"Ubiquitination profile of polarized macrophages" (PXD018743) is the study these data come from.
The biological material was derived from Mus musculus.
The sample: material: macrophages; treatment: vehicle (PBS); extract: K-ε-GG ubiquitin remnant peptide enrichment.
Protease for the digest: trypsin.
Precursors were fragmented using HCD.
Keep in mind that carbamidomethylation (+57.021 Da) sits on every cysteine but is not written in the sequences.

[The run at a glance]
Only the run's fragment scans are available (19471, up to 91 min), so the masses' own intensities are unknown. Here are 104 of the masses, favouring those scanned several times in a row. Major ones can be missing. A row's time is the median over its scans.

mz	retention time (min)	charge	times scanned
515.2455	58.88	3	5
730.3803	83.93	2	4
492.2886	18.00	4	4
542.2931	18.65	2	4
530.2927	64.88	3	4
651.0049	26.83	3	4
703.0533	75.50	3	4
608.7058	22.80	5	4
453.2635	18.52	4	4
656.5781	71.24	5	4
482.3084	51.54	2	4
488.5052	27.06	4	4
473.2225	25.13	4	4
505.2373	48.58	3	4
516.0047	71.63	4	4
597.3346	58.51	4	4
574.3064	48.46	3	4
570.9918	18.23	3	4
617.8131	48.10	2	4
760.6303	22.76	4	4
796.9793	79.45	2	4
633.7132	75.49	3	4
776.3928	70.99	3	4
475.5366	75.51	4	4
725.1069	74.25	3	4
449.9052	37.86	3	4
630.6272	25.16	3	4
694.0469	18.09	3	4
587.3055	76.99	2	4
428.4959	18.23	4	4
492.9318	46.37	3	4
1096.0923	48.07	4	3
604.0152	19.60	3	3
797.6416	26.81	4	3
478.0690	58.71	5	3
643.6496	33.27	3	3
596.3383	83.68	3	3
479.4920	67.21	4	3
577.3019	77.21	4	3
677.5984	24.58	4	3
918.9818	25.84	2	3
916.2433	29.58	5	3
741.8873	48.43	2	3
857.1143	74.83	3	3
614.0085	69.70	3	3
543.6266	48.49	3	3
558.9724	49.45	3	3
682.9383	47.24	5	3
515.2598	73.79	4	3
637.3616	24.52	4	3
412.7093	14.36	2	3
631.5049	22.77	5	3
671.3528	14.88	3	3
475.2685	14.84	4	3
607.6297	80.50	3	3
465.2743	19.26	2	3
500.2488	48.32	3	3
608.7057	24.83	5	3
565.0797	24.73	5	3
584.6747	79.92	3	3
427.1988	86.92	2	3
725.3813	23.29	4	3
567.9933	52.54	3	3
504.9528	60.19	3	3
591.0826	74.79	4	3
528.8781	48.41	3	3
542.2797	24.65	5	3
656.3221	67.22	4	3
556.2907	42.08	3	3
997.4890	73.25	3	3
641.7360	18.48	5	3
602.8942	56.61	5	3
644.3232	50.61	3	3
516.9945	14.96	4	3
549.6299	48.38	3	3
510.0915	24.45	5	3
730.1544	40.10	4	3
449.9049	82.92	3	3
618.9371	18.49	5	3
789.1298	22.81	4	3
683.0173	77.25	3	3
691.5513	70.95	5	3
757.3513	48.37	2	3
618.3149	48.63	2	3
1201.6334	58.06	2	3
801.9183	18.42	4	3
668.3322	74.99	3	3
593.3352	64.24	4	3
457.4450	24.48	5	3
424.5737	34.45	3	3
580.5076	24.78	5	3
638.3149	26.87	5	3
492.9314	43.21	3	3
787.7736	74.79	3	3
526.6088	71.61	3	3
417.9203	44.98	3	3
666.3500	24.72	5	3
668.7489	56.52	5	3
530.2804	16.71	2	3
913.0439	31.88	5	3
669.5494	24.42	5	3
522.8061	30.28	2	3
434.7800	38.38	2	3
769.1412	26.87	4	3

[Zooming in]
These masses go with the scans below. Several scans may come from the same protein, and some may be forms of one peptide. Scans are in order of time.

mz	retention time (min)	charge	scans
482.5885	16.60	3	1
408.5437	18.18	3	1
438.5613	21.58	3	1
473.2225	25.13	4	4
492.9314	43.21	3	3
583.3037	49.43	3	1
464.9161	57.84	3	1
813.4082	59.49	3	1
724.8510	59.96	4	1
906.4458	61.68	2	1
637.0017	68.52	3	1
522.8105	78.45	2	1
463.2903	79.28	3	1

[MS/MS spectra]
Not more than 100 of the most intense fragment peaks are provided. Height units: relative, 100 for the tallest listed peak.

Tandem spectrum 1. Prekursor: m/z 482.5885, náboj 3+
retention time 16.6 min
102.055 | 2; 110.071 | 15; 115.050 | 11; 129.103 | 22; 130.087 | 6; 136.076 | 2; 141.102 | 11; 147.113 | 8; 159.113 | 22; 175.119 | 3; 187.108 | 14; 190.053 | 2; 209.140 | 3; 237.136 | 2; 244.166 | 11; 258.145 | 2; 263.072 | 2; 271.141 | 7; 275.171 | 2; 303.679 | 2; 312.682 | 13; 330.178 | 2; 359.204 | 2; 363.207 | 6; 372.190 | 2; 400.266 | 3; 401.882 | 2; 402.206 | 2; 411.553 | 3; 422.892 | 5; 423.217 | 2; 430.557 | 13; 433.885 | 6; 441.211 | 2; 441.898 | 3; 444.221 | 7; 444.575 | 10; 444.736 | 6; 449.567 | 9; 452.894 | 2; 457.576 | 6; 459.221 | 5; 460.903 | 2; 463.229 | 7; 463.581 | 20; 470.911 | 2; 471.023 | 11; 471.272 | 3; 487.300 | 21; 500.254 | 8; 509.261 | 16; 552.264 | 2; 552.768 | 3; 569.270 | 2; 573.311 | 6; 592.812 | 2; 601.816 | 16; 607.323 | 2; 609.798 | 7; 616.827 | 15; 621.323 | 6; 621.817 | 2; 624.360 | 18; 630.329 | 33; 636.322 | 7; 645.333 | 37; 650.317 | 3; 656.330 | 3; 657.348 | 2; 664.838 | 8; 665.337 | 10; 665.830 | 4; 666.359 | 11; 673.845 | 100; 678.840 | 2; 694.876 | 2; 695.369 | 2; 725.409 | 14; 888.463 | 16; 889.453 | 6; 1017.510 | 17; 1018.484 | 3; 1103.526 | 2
ID: VSK[GG]EYTHSRPK
Match probability: 99%
Source protein: Tumor necrosis factor alpha-induced protein 8-like protein 2 (Tnfaip8l2, Q9D8Y7)
Fragment assignments: {"673.845": "y10^2+", "630.329": "y9^2+", "129.103": "y1-H2O", "159.113": "a2", "487.300": "y4", "624.360": "y5", "1017.510": "y8", "509.261": "y8^2+", "888.463": "y7", "110.071": "immonium H", "187.108": "b2", "725.409": "y6", "312.682": "y5^2+", "244.166": "y2", "665.337": "y10-NH3^2+", "449.567": "y10^3+", "147.113": "y1", "500.254": "y8-H2O^2+", "664.838": "y10-H2O^2+", "444.736": "y7^2+", "130.087": "y1-NH3", "363.207": "y6^2+", "621.323": "y9-H2O^2+", "459.221": "int. SK[GG]E", "400.266": "y3", "136.076": "immonium Y", "330.178": "int. SK[GG]", "372.190": "int. K[GG]E", "102.055": "immonium E", "621.817": "y9-NH3^2+", "441.211": "int. SK[GG]E-H2O", "303.679": "y5-H2O^2+"}

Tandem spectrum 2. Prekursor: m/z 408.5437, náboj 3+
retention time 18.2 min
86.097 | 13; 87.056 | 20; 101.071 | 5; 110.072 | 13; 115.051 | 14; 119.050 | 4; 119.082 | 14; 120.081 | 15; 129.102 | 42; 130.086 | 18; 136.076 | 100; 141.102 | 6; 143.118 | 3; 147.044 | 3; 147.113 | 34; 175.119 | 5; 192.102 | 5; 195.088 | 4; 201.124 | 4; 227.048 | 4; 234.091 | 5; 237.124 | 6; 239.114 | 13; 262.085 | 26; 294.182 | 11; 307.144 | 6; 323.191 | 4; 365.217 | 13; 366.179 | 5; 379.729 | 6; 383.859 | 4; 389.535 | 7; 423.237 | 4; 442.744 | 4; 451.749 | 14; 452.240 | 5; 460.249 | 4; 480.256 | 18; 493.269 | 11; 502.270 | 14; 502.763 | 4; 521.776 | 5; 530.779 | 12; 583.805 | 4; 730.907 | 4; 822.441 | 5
ID: YTHSK[GG]QAFK
Match probability: 99%
Source protein: DnaJ heat shock protein family (Hsp40) member C13 (Dnajc13, D4AFX7)
Fragment assignments: {"136.076": "immonium Y", "129.102": "y1-H2O", "147.113": "y1", "480.256": "y7^2+", "130.086": "y1-NH3", "120.081": "immonium F", "110.072": "immonium H", "239.114": "int. TH", "365.217": "y3", "530.779": "y8^2+", "294.182": "y2", "493.269": "y4", "237.124": "a2", "822.441": "y6", "101.071": "immonium Q", "521.776": "y8-H2O^2+", "366.179": "b5^2+"}

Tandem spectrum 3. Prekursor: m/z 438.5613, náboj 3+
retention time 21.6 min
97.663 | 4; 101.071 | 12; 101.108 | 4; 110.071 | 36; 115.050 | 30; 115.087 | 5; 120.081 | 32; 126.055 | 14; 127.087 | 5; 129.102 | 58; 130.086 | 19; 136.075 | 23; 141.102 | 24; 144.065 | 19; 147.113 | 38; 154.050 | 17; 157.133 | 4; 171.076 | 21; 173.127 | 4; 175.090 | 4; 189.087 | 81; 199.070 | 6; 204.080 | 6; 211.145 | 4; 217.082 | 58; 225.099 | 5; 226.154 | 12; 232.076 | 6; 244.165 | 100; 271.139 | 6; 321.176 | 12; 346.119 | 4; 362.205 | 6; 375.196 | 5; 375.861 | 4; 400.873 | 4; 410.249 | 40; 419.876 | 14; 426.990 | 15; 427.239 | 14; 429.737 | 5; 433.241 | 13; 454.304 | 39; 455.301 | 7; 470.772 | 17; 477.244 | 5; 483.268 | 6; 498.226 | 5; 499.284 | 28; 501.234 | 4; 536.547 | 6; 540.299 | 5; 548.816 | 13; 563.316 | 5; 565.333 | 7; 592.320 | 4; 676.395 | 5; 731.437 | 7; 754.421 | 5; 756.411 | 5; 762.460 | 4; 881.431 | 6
ID: SEEGSK[GG]QPLPK
Match probability: 99%
Source protein: Tyrosine-protein kinase HCK (Hck, P08103)
Fragment assignments: {"244.165": "y2", "189.087": "a2", "129.102": "y1-H2O", "217.082": "b2", "454.304": "y4", "147.113": "y1", "130.086": "y1-NH3", "226.154": "y2-H2O", "101.071": "immonium Q", "565.333": "y5-NH3", "199.070": "b2-H2O", "540.299": "y9-H2O^2+", "101.108": "immonium K"}

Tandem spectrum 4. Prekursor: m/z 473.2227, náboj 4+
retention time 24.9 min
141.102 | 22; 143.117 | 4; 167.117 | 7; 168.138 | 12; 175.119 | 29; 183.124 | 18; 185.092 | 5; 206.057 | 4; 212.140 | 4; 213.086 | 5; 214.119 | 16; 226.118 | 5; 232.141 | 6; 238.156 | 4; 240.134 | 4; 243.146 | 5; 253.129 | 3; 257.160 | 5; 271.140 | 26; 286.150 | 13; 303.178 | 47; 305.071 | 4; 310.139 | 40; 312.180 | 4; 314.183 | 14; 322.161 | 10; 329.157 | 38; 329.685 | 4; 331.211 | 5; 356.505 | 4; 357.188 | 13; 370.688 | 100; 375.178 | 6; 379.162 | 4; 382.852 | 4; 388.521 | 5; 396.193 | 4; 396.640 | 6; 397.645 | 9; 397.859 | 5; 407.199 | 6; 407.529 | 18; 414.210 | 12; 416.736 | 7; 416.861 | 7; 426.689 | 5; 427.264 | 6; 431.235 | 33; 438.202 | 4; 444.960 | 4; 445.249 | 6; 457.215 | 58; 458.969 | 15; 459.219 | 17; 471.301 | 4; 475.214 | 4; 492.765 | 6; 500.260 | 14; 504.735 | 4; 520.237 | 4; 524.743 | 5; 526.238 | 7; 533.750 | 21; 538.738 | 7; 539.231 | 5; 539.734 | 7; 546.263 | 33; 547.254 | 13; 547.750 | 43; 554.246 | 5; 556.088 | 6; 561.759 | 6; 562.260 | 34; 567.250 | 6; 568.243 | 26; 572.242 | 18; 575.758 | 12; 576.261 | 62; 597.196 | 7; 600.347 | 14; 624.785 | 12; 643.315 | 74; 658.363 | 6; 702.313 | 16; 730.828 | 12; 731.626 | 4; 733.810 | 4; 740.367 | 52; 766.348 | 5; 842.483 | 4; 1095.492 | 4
ID: none found

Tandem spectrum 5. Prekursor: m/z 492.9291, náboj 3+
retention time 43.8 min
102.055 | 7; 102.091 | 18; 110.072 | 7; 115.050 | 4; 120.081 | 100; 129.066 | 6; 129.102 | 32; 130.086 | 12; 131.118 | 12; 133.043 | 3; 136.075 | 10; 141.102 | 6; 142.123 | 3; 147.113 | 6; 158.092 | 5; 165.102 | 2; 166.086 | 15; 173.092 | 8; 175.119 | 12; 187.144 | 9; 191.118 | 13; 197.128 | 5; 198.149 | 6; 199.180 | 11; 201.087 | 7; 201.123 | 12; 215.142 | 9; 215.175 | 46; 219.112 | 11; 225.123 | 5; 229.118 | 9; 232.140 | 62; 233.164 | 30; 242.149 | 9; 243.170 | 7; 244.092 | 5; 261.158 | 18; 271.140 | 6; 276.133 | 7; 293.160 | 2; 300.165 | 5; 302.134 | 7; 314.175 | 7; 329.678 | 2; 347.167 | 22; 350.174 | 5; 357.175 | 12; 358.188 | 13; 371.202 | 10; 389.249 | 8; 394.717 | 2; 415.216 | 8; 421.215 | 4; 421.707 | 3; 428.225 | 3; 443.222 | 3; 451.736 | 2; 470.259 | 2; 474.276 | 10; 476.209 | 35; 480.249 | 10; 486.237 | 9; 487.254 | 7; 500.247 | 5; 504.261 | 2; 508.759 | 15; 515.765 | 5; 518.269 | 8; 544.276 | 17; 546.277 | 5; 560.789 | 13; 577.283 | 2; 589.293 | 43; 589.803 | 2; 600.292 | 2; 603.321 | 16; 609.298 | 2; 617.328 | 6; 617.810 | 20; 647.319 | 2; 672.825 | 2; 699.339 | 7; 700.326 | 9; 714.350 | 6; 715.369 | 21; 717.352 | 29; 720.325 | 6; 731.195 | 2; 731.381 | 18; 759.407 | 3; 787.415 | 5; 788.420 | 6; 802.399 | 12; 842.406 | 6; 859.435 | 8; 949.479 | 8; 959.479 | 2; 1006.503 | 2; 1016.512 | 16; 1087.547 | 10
ID: ITAEIFSPNDK[GG]K
Match probability: 98%
Source protein: Oxysterol-binding protein-related protein 9 (Osbpl9, A2A8Z1)
Fragment assignments: {"120.081": "immonium F", "129.102": "y1-H2O", "715.369": "y5", "358.188": "y5^2+", "802.399": "y6", "130.086": "y1-NH3", "187.144": "a2", "215.142": "b2", "415.216": "b4", "949.479": "y7", "389.249": "y2", "302.134": "int. TAE", "487.254": "parent-NH3^3+", "102.055": "immonium E", "147.113": "y1", "197.128": "b2-H2O"}

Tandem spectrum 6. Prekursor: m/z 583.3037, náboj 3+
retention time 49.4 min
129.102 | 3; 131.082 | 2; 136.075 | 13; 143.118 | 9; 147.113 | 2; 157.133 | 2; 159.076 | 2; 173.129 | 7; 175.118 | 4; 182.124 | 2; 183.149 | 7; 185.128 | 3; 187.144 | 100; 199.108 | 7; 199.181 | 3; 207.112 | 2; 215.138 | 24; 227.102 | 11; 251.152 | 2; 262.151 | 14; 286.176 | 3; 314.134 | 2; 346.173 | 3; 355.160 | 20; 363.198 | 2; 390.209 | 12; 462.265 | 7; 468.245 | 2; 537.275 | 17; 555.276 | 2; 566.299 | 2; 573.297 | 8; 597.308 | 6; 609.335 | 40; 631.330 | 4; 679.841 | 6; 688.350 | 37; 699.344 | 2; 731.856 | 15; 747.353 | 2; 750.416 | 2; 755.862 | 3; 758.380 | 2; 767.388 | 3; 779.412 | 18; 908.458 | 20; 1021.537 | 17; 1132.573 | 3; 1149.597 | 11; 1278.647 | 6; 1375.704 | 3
ID: TLASPEQLEK[GG]FQSR
Match probability: 99%
Source protein: TSC22 domain family protein 3 (Tsc22d3, Q9Z2S7)
Fragment assignments: {"187.144": "a2", "688.350": "y10^2+", "215.138": "b2", "355.160": "int. PEQ", "908.458": "y6", "779.412": "y5", "1021.537": "y7", "537.275": "y4", "731.856": "y11^2+", "262.151": "y2", "390.209": "y3", "1149.597": "y8", "227.102": "int. PE", "199.108": "int. PE-CO", "679.841": "b11^2+", "1278.647": "y9", "597.308": "b10-H2O^2+", "175.118": "y1", "286.176": "b3", "1375.704": "y10", "185.128": "int. LA", "1132.573": "y8-NH3", "767.388": "y12^2+", "758.380": "y12-H2O^2+", "468.245": "int. PEQL", "314.134": "int. SPE", "157.133": "int. LA-CO", "566.299": "y8-H2O^2+", "131.082": "int. AS-CO", "159.076": "int. AS"}

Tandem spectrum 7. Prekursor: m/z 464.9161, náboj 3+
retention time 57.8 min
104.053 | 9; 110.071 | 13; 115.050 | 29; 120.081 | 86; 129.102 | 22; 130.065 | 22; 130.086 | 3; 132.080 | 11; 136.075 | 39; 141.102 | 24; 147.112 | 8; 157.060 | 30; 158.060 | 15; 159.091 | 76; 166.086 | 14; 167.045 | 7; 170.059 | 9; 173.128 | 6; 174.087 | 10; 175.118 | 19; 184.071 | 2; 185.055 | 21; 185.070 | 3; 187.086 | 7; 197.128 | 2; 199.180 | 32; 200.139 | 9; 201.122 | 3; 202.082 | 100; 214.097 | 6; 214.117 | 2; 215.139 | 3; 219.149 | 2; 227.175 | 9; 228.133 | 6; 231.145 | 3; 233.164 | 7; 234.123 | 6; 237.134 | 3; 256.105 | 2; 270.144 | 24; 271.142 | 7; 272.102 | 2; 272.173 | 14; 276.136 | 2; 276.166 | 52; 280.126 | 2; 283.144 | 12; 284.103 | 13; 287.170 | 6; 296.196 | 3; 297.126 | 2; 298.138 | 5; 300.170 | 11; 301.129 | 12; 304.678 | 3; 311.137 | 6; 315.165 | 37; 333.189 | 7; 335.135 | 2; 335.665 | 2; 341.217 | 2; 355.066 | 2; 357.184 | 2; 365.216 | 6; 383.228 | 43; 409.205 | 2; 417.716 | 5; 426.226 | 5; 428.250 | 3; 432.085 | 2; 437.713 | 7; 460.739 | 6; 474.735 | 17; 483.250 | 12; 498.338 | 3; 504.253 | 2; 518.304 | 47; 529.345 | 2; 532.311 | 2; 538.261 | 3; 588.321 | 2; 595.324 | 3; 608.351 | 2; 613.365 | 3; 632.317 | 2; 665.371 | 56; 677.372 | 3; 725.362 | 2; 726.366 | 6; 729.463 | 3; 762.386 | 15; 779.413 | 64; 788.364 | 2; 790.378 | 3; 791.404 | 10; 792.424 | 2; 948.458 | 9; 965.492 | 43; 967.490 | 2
ID: SNLIWNFK[GG]TR
Match probability: 99%
Source protein: DnaJ heat shock protein family (Hsp40) member C13 (Dnajc13, D4AFX7)
Fragment assignments: {"202.082": "b2", "120.081": "immonium F", "159.091": "immonium W", "779.413": "y5", "665.371": "y4", "276.166": "y2", "518.304": "y3", "965.492": "y6", "315.165": "b3", "199.180": "int. LI-CO", "185.055": "b2-NH3", "175.118": "y1", "474.735": "y6-NH3^2+", "762.386": "y5-NH3", "272.173": "int. IW-CO", "301.129": "int. WN", "483.250": "y6^2+", "300.170": "int. IW", "174.087": "a2", "948.458": "y6-NH3", "200.139": "int. NL-CO", "227.175": "int. LI", "333.189": "y4^2+", "287.170": "a3", "228.133": "int. NL", "298.138": "b3-NH3", "428.250": "b4", "184.071": "b2-H2O", "504.253": "int. NFK[GG]", "341.217": "int. NLI"}

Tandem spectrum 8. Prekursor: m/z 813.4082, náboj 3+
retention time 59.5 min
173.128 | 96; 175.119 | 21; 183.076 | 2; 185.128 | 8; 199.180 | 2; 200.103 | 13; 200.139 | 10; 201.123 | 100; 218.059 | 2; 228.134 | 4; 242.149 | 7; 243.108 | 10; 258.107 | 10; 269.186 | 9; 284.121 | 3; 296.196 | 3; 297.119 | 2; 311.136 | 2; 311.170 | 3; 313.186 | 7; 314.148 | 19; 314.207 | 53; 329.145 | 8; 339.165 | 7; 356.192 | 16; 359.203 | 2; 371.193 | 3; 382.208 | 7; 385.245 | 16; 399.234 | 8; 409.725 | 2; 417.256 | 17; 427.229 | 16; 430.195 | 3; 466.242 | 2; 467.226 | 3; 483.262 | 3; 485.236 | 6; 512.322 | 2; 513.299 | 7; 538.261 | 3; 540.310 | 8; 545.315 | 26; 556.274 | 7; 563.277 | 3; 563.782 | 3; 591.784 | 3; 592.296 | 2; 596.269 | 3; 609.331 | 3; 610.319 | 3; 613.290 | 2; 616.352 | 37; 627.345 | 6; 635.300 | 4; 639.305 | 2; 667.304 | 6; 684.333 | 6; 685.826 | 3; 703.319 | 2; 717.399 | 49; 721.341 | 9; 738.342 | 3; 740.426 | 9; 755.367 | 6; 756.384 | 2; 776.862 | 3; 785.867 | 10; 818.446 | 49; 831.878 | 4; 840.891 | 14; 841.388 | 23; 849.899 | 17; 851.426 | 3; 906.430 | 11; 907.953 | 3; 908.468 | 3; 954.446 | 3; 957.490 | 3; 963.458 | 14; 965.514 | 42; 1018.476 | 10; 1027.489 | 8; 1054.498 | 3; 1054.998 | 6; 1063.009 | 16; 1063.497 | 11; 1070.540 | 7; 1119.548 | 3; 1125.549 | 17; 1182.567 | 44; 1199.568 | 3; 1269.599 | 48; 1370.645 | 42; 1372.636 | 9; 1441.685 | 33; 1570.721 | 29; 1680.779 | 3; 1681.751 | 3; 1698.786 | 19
ID: SLIAQNIQEATSGCFTTAQK[GG]R
Match probability: 99%
Source protein: Regulator of G-protein signaling 2 (Rgs2, O08849)
Fragment assignments: {"201.123": "b2", "173.128": "a2", "314.207": "b3", "818.446": "y6", "717.399": "y5", "1269.599": "y10", "1182.567": "y9", "965.514": "y7", "1370.645": "y11", "616.352": "y4", "1441.685": "y12", "1570.721": "y13", "545.315": "y3", "841.388": "y14-NH3^2+", "175.119": "y1", "314.148": "int. AQN", "1698.786": "y14", "417.256": "y2", "1125.549": "y8", "849.899": "y14^2+", "1063.009": "y18^2+", "356.192": "int. QNI", "385.245": "b4", "427.229": "int. IAQN", "840.891": "y14-H2O^2+", "963.458": "y16^2+", "200.103": "int. AQ", "906.430": "y15^2+", "785.867": "y13^2+", "258.107": "int. QE", "200.139": "int. NI-CO", "1018.476": "y17-H2O^2+", "243.108": "int. QN", "740.426": "b7", "721.341": "y12^2+", "1027.489": "y17^2+", "185.128": "int. IA", "329.145": "int. QEA", "313.186": "int. IAQ", "242.149": "int. IQ", "513.299": "b5", "1054.998": "y18-NH3^2+ iso1", "627.345": "b6", "485.236": "int. NIQE", "228.134": "int. NI", "635.300": "y10^2+", "954.446": "y16-H2O^2+", "1054.498": "y18-NH3^2+", "591.784": "y9^2+", "609.331": "b6-H2O", "430.195": "int. QEAT", "1681.751": "y14-NH3", "563.782": "y8^2+ iso1", "685.826": "y11^2+", "563.277": "y8^2+", "776.862": "y13-H2O^2+", "296.196": "b3-H2O", "610.319": "b6-NH3", "371.193": "int. IQE", "1119.548": "y19^2+", "483.262": "y7^2+", "1680.779": "y14-H2O", "311.136": "int. QEA-H2O", "218.059": "int. GC", "359.203": "y5^2+", "409.725": "y6^2+"}

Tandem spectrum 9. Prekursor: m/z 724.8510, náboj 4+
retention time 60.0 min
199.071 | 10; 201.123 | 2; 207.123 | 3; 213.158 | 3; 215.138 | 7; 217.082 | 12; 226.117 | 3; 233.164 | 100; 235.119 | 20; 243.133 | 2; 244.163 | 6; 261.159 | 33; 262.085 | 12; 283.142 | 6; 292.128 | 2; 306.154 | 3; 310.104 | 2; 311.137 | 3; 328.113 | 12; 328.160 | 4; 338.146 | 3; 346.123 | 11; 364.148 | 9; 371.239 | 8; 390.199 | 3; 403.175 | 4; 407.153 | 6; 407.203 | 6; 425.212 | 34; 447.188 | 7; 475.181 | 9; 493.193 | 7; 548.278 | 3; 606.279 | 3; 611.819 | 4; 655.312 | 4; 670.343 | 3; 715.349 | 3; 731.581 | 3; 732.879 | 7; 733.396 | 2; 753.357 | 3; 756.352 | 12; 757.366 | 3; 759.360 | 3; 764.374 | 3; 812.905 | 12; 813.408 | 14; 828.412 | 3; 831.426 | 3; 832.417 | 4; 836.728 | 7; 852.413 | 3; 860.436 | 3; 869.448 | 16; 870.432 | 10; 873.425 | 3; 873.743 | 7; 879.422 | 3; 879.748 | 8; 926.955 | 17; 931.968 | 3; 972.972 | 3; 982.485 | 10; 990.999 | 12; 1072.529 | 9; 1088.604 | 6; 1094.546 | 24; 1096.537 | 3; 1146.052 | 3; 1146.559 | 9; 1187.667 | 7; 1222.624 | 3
ID: FLESEFYQDLCK[GG]KPQITTEPHAT
Match probability: 90%
Alternative assignments: FLESEFYQDLCKK[GG]PQITTEPHAT (prob. 10%)
Source protein: Regulator of G-protein signaling 2 (Rgs2, O08849)
Fragment assignments (best match): {"233.164": "a2", "425.212": "y4", "261.159": "b2", "1094.546": "y10", "235.119": "int. PH", "926.955": "y15^2+", "869.448": "y8", "813.408": "y13^2+ iso1", "217.082": "int. ES", "756.352": "y7", "990.999": "y16^2+", "328.113": "int. ESE-H2O", "812.905": "y13^2+", "346.123": "int. ESE", "199.071": "int. ES-H2O", "982.485": "y16-NH3^2+", "364.148": "int. SEF", "1072.529": "y17^2+", "371.239": "int. K[GG]K", "215.138": "int. IT", "493.193": "int. ESEF", "283.142": "int. FY-CO", "407.203": "y4-H2O", "407.153": "int. YQD", "328.160": "y3", "403.175": "int. CK[GG]", "655.312": "y6", "611.819": "y11^2+", "207.123": "int. PH-CO", "311.137": "int. FY", "1222.624": "y11", "670.343": "int. PQITTE", "753.357": "b6", "879.422": "y21^3+", "226.117": "int. PQ", "1146.052": "y18^2+", "606.279": "b5", "390.199": "b3", "306.154": "int. PHA", "764.374": "y18^3+", "860.436": "y14-H2O^2+", "715.349": "y17^3+", "243.133": "int. LE", "292.128": "int. YQ"}

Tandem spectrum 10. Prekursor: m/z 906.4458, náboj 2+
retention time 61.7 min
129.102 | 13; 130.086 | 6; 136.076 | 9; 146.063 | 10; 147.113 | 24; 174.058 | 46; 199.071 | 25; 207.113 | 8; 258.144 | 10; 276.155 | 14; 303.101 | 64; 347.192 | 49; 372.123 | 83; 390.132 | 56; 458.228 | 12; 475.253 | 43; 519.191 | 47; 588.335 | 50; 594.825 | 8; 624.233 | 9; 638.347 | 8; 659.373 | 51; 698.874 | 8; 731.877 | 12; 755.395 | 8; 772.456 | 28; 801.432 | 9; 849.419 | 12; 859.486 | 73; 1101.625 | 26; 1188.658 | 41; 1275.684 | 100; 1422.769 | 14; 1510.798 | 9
ID: [Acetyl]-MESFSSK[GG]SLALQAEK
Match probability: 99%
Source protein: Tumor necrosis factor alpha-induced protein 8-like protein 2 (Tnfaip8l2, Q9D8Y7)
Fragment assignments: {"1275.684": "y11", "372.123": "b3-H2O", "859.486": "y8", "303.101": "b2", "390.132": "b3", "659.373": "y6", "588.335": "y5", "347.192": "y3", "519.191": "b4-H2O", "174.058": "b1", "475.253": "y4", "1188.658": "y10", "772.456": "y7", "1101.625": "y9", "147.113": "y1", "276.155": "y2", "1422.769": "y12", "129.102": "y1-H2O", "458.228": "y4-NH3", "146.063": "a1", "258.144": "y2-H2O", "624.233": "b5", "638.347": "y11^2+", "755.395": "y13^2+", "130.086": "y1-NH3"}

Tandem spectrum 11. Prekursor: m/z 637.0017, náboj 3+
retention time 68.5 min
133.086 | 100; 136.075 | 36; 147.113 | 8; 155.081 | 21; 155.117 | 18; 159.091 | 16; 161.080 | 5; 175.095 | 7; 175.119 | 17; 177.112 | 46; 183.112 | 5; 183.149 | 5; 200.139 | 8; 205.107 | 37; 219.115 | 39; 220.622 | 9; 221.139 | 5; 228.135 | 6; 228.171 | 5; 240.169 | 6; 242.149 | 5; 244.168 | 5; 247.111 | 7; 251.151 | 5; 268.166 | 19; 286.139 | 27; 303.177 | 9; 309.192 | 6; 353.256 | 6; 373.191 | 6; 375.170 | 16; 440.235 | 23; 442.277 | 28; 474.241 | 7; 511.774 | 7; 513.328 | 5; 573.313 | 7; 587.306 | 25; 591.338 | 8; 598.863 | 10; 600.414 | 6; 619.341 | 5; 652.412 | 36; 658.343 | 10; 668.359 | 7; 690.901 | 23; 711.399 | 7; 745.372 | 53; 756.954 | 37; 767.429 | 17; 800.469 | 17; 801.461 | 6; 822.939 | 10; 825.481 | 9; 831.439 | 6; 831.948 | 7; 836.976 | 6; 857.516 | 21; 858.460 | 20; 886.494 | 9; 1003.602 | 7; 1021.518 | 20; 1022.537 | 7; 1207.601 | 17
ID: M[Oxidation]VQVVKWYLSAFHAGR selected as M+1
Match probability: 99%
Source protein: Oxysterol-binding protein-related protein 9 (Osbpl9, A2A8Z1)
Fragment assignments: {"745.372": "y7", "219.115": "a2", "136.075": "immonium Y", "587.306": "y5", "440.235": "y4", "858.460": "y8", "1021.518": "y9", "1207.601": "y10", "175.119": "y1", "767.429": "y13^2+", "375.170": "b3", "159.091": "immonium W", "658.343": "y6", "822.939": "y14-NH3^2+", "220.622": "y4^2+", "303.177": "y3", "474.241": "b4", "831.948": "y14^2+ iso1", "668.359": "y11^2+", "573.313": "b5", "247.111": "b2", "831.439": "y14^2+", "373.191": "y7^2+", "183.112": "b2-CH4SO"}

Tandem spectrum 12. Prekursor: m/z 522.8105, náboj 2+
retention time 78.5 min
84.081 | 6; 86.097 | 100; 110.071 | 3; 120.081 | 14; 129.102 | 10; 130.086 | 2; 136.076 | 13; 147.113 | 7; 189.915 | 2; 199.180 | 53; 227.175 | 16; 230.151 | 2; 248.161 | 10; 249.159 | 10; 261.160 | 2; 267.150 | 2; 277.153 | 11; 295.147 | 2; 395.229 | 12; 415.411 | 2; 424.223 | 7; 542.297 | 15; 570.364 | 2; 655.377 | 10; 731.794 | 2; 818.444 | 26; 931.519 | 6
ID: LLYIFFTK
Match probability: 99%
Source protein: Tribbles homolog 3 (Trib3, Q8K4K2)
Fragment assignments: {"86.097": "immonium L/I", "199.180": "a2", "818.444": "y6", "227.175": "b2", "542.297": "y4", "120.081": "immonium F", "136.076": "immonium Y", "395.229": "y3", "277.153": "int. LY", "129.102": "y1-H2O", "249.159": "int. LY-CO", "248.161": "y2", "655.377": "y5", "424.223": "int. YIF", "147.113": "y1", "84.081": "immonium K-NH3", "931.519": "y7", "130.086": "y1-NH3", "261.160": "int. IF", "230.151": "y2-H2O"}

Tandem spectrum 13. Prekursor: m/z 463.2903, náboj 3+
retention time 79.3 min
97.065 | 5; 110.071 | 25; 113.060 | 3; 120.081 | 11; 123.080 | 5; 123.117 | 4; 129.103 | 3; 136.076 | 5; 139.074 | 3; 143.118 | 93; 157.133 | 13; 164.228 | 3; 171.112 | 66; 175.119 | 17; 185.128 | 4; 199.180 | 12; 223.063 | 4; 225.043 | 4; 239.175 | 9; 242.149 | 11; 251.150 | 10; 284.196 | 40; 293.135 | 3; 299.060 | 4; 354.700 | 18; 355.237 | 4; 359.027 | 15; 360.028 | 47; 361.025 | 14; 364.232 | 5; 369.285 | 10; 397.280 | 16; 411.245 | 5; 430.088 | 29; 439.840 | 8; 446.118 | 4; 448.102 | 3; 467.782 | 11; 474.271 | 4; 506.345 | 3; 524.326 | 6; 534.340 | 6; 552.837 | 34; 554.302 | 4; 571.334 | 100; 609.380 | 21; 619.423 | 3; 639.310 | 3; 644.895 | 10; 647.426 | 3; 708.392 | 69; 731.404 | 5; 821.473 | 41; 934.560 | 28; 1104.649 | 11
ID: VALGILLHPWLR
Match probability: 99%
Source protein: Tribbles homolog 3 (Trib3, Q8K4K2)
Fragment assignments: {"571.334": "y4", "143.118": "a2", "708.392": "y5", "171.112": "b2", "821.473": "y6", "284.196": "b3", "552.837": "y9^2+", "934.560": "y7", "110.071": "immonium H", "609.380": "y10^2+", "354.700": "y5^2+", "175.119": "y1", "397.280": "int. LGIL", "157.133": "int. AL-CO", "242.149": "int. ALG", "467.782": "y7^2+", "644.895": "y11^2+", "251.150": "int. LH", "524.326": "y8^2+", "411.245": "y6^2+", "364.232": "int. LLH", "554.302": "y4-NH3", "185.128": "int. AL"}

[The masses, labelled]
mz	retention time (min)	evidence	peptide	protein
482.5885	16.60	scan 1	VSK[GG]EYTHSRPK	Tnfaip8l2
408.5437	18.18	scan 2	YTHSK[GG]QAFK	Dnajc13
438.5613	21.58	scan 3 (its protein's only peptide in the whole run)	SEEGSK[GG]QPLPK	Hck (rests on one peptide)
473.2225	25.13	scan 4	no label	-
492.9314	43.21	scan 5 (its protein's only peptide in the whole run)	ITAEIFSPNDK[GG]K	Osbpl9 (rests on one peptide)
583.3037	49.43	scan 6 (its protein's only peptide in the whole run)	TLASPEQLEK[GG]FQSR	Tsc22d3 (rests on one peptide)
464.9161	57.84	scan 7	SNLIWNFK[GG]TR	Dnajc13
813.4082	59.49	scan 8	SLIAQNIQEATSGCFTTAQK[GG]R	Rgs2
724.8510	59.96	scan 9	FLESEFYQDLCK[GG]KPQITTEPHAT (site uncertain)	Rgs2
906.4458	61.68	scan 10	[Acetyl]-MESFSSK[GG]SLALQAEK	Tnfaip8l2
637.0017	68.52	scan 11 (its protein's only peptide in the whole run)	M[Oxidation]VQVVKWYLSAFHAGR selected as M+1	Osbpl9 (rests on one peptide)
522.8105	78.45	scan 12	LLYIFFTK	Trib3
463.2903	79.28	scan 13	VALGILLHPWLR	Trib3

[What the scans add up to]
- Scans 1 and 10: 2 peptides of Tumor necrosis factor alpha-induced protein 8-like protein 2 (Tnfaip8l2, Q9D8Y7). These scans cover residues 1-15 and 45-55 of its 184 residues.
- Scans 2 and 7: 2 peptides of DnaJ heat shock protein family (Hsp40) member C13 (Dnajc13, D4AFX7). These scans cover residues 777-786 and 1150-1158 of its 2248 residues.
- Scans 5 and 11: 2 peptides of Oxysterol-binding protein-related protein 9 (Osbpl9, A2A8Z1). These scans cover residues 430-445 and 605-616 of its 736 residues.
- Scans 8 and 9: 2 peptides of Regulator of G-protein signaling 2 (Rgs2, O08849). These scans cover residues 156-176 and 189-211 of its 211 residues.
- Scans 12 and 13: 2 peptides of Tribbles homolog 3 (Trib3, Q8K4K2). These scans cover residues 132-139 and 305-316 of its 354 residues.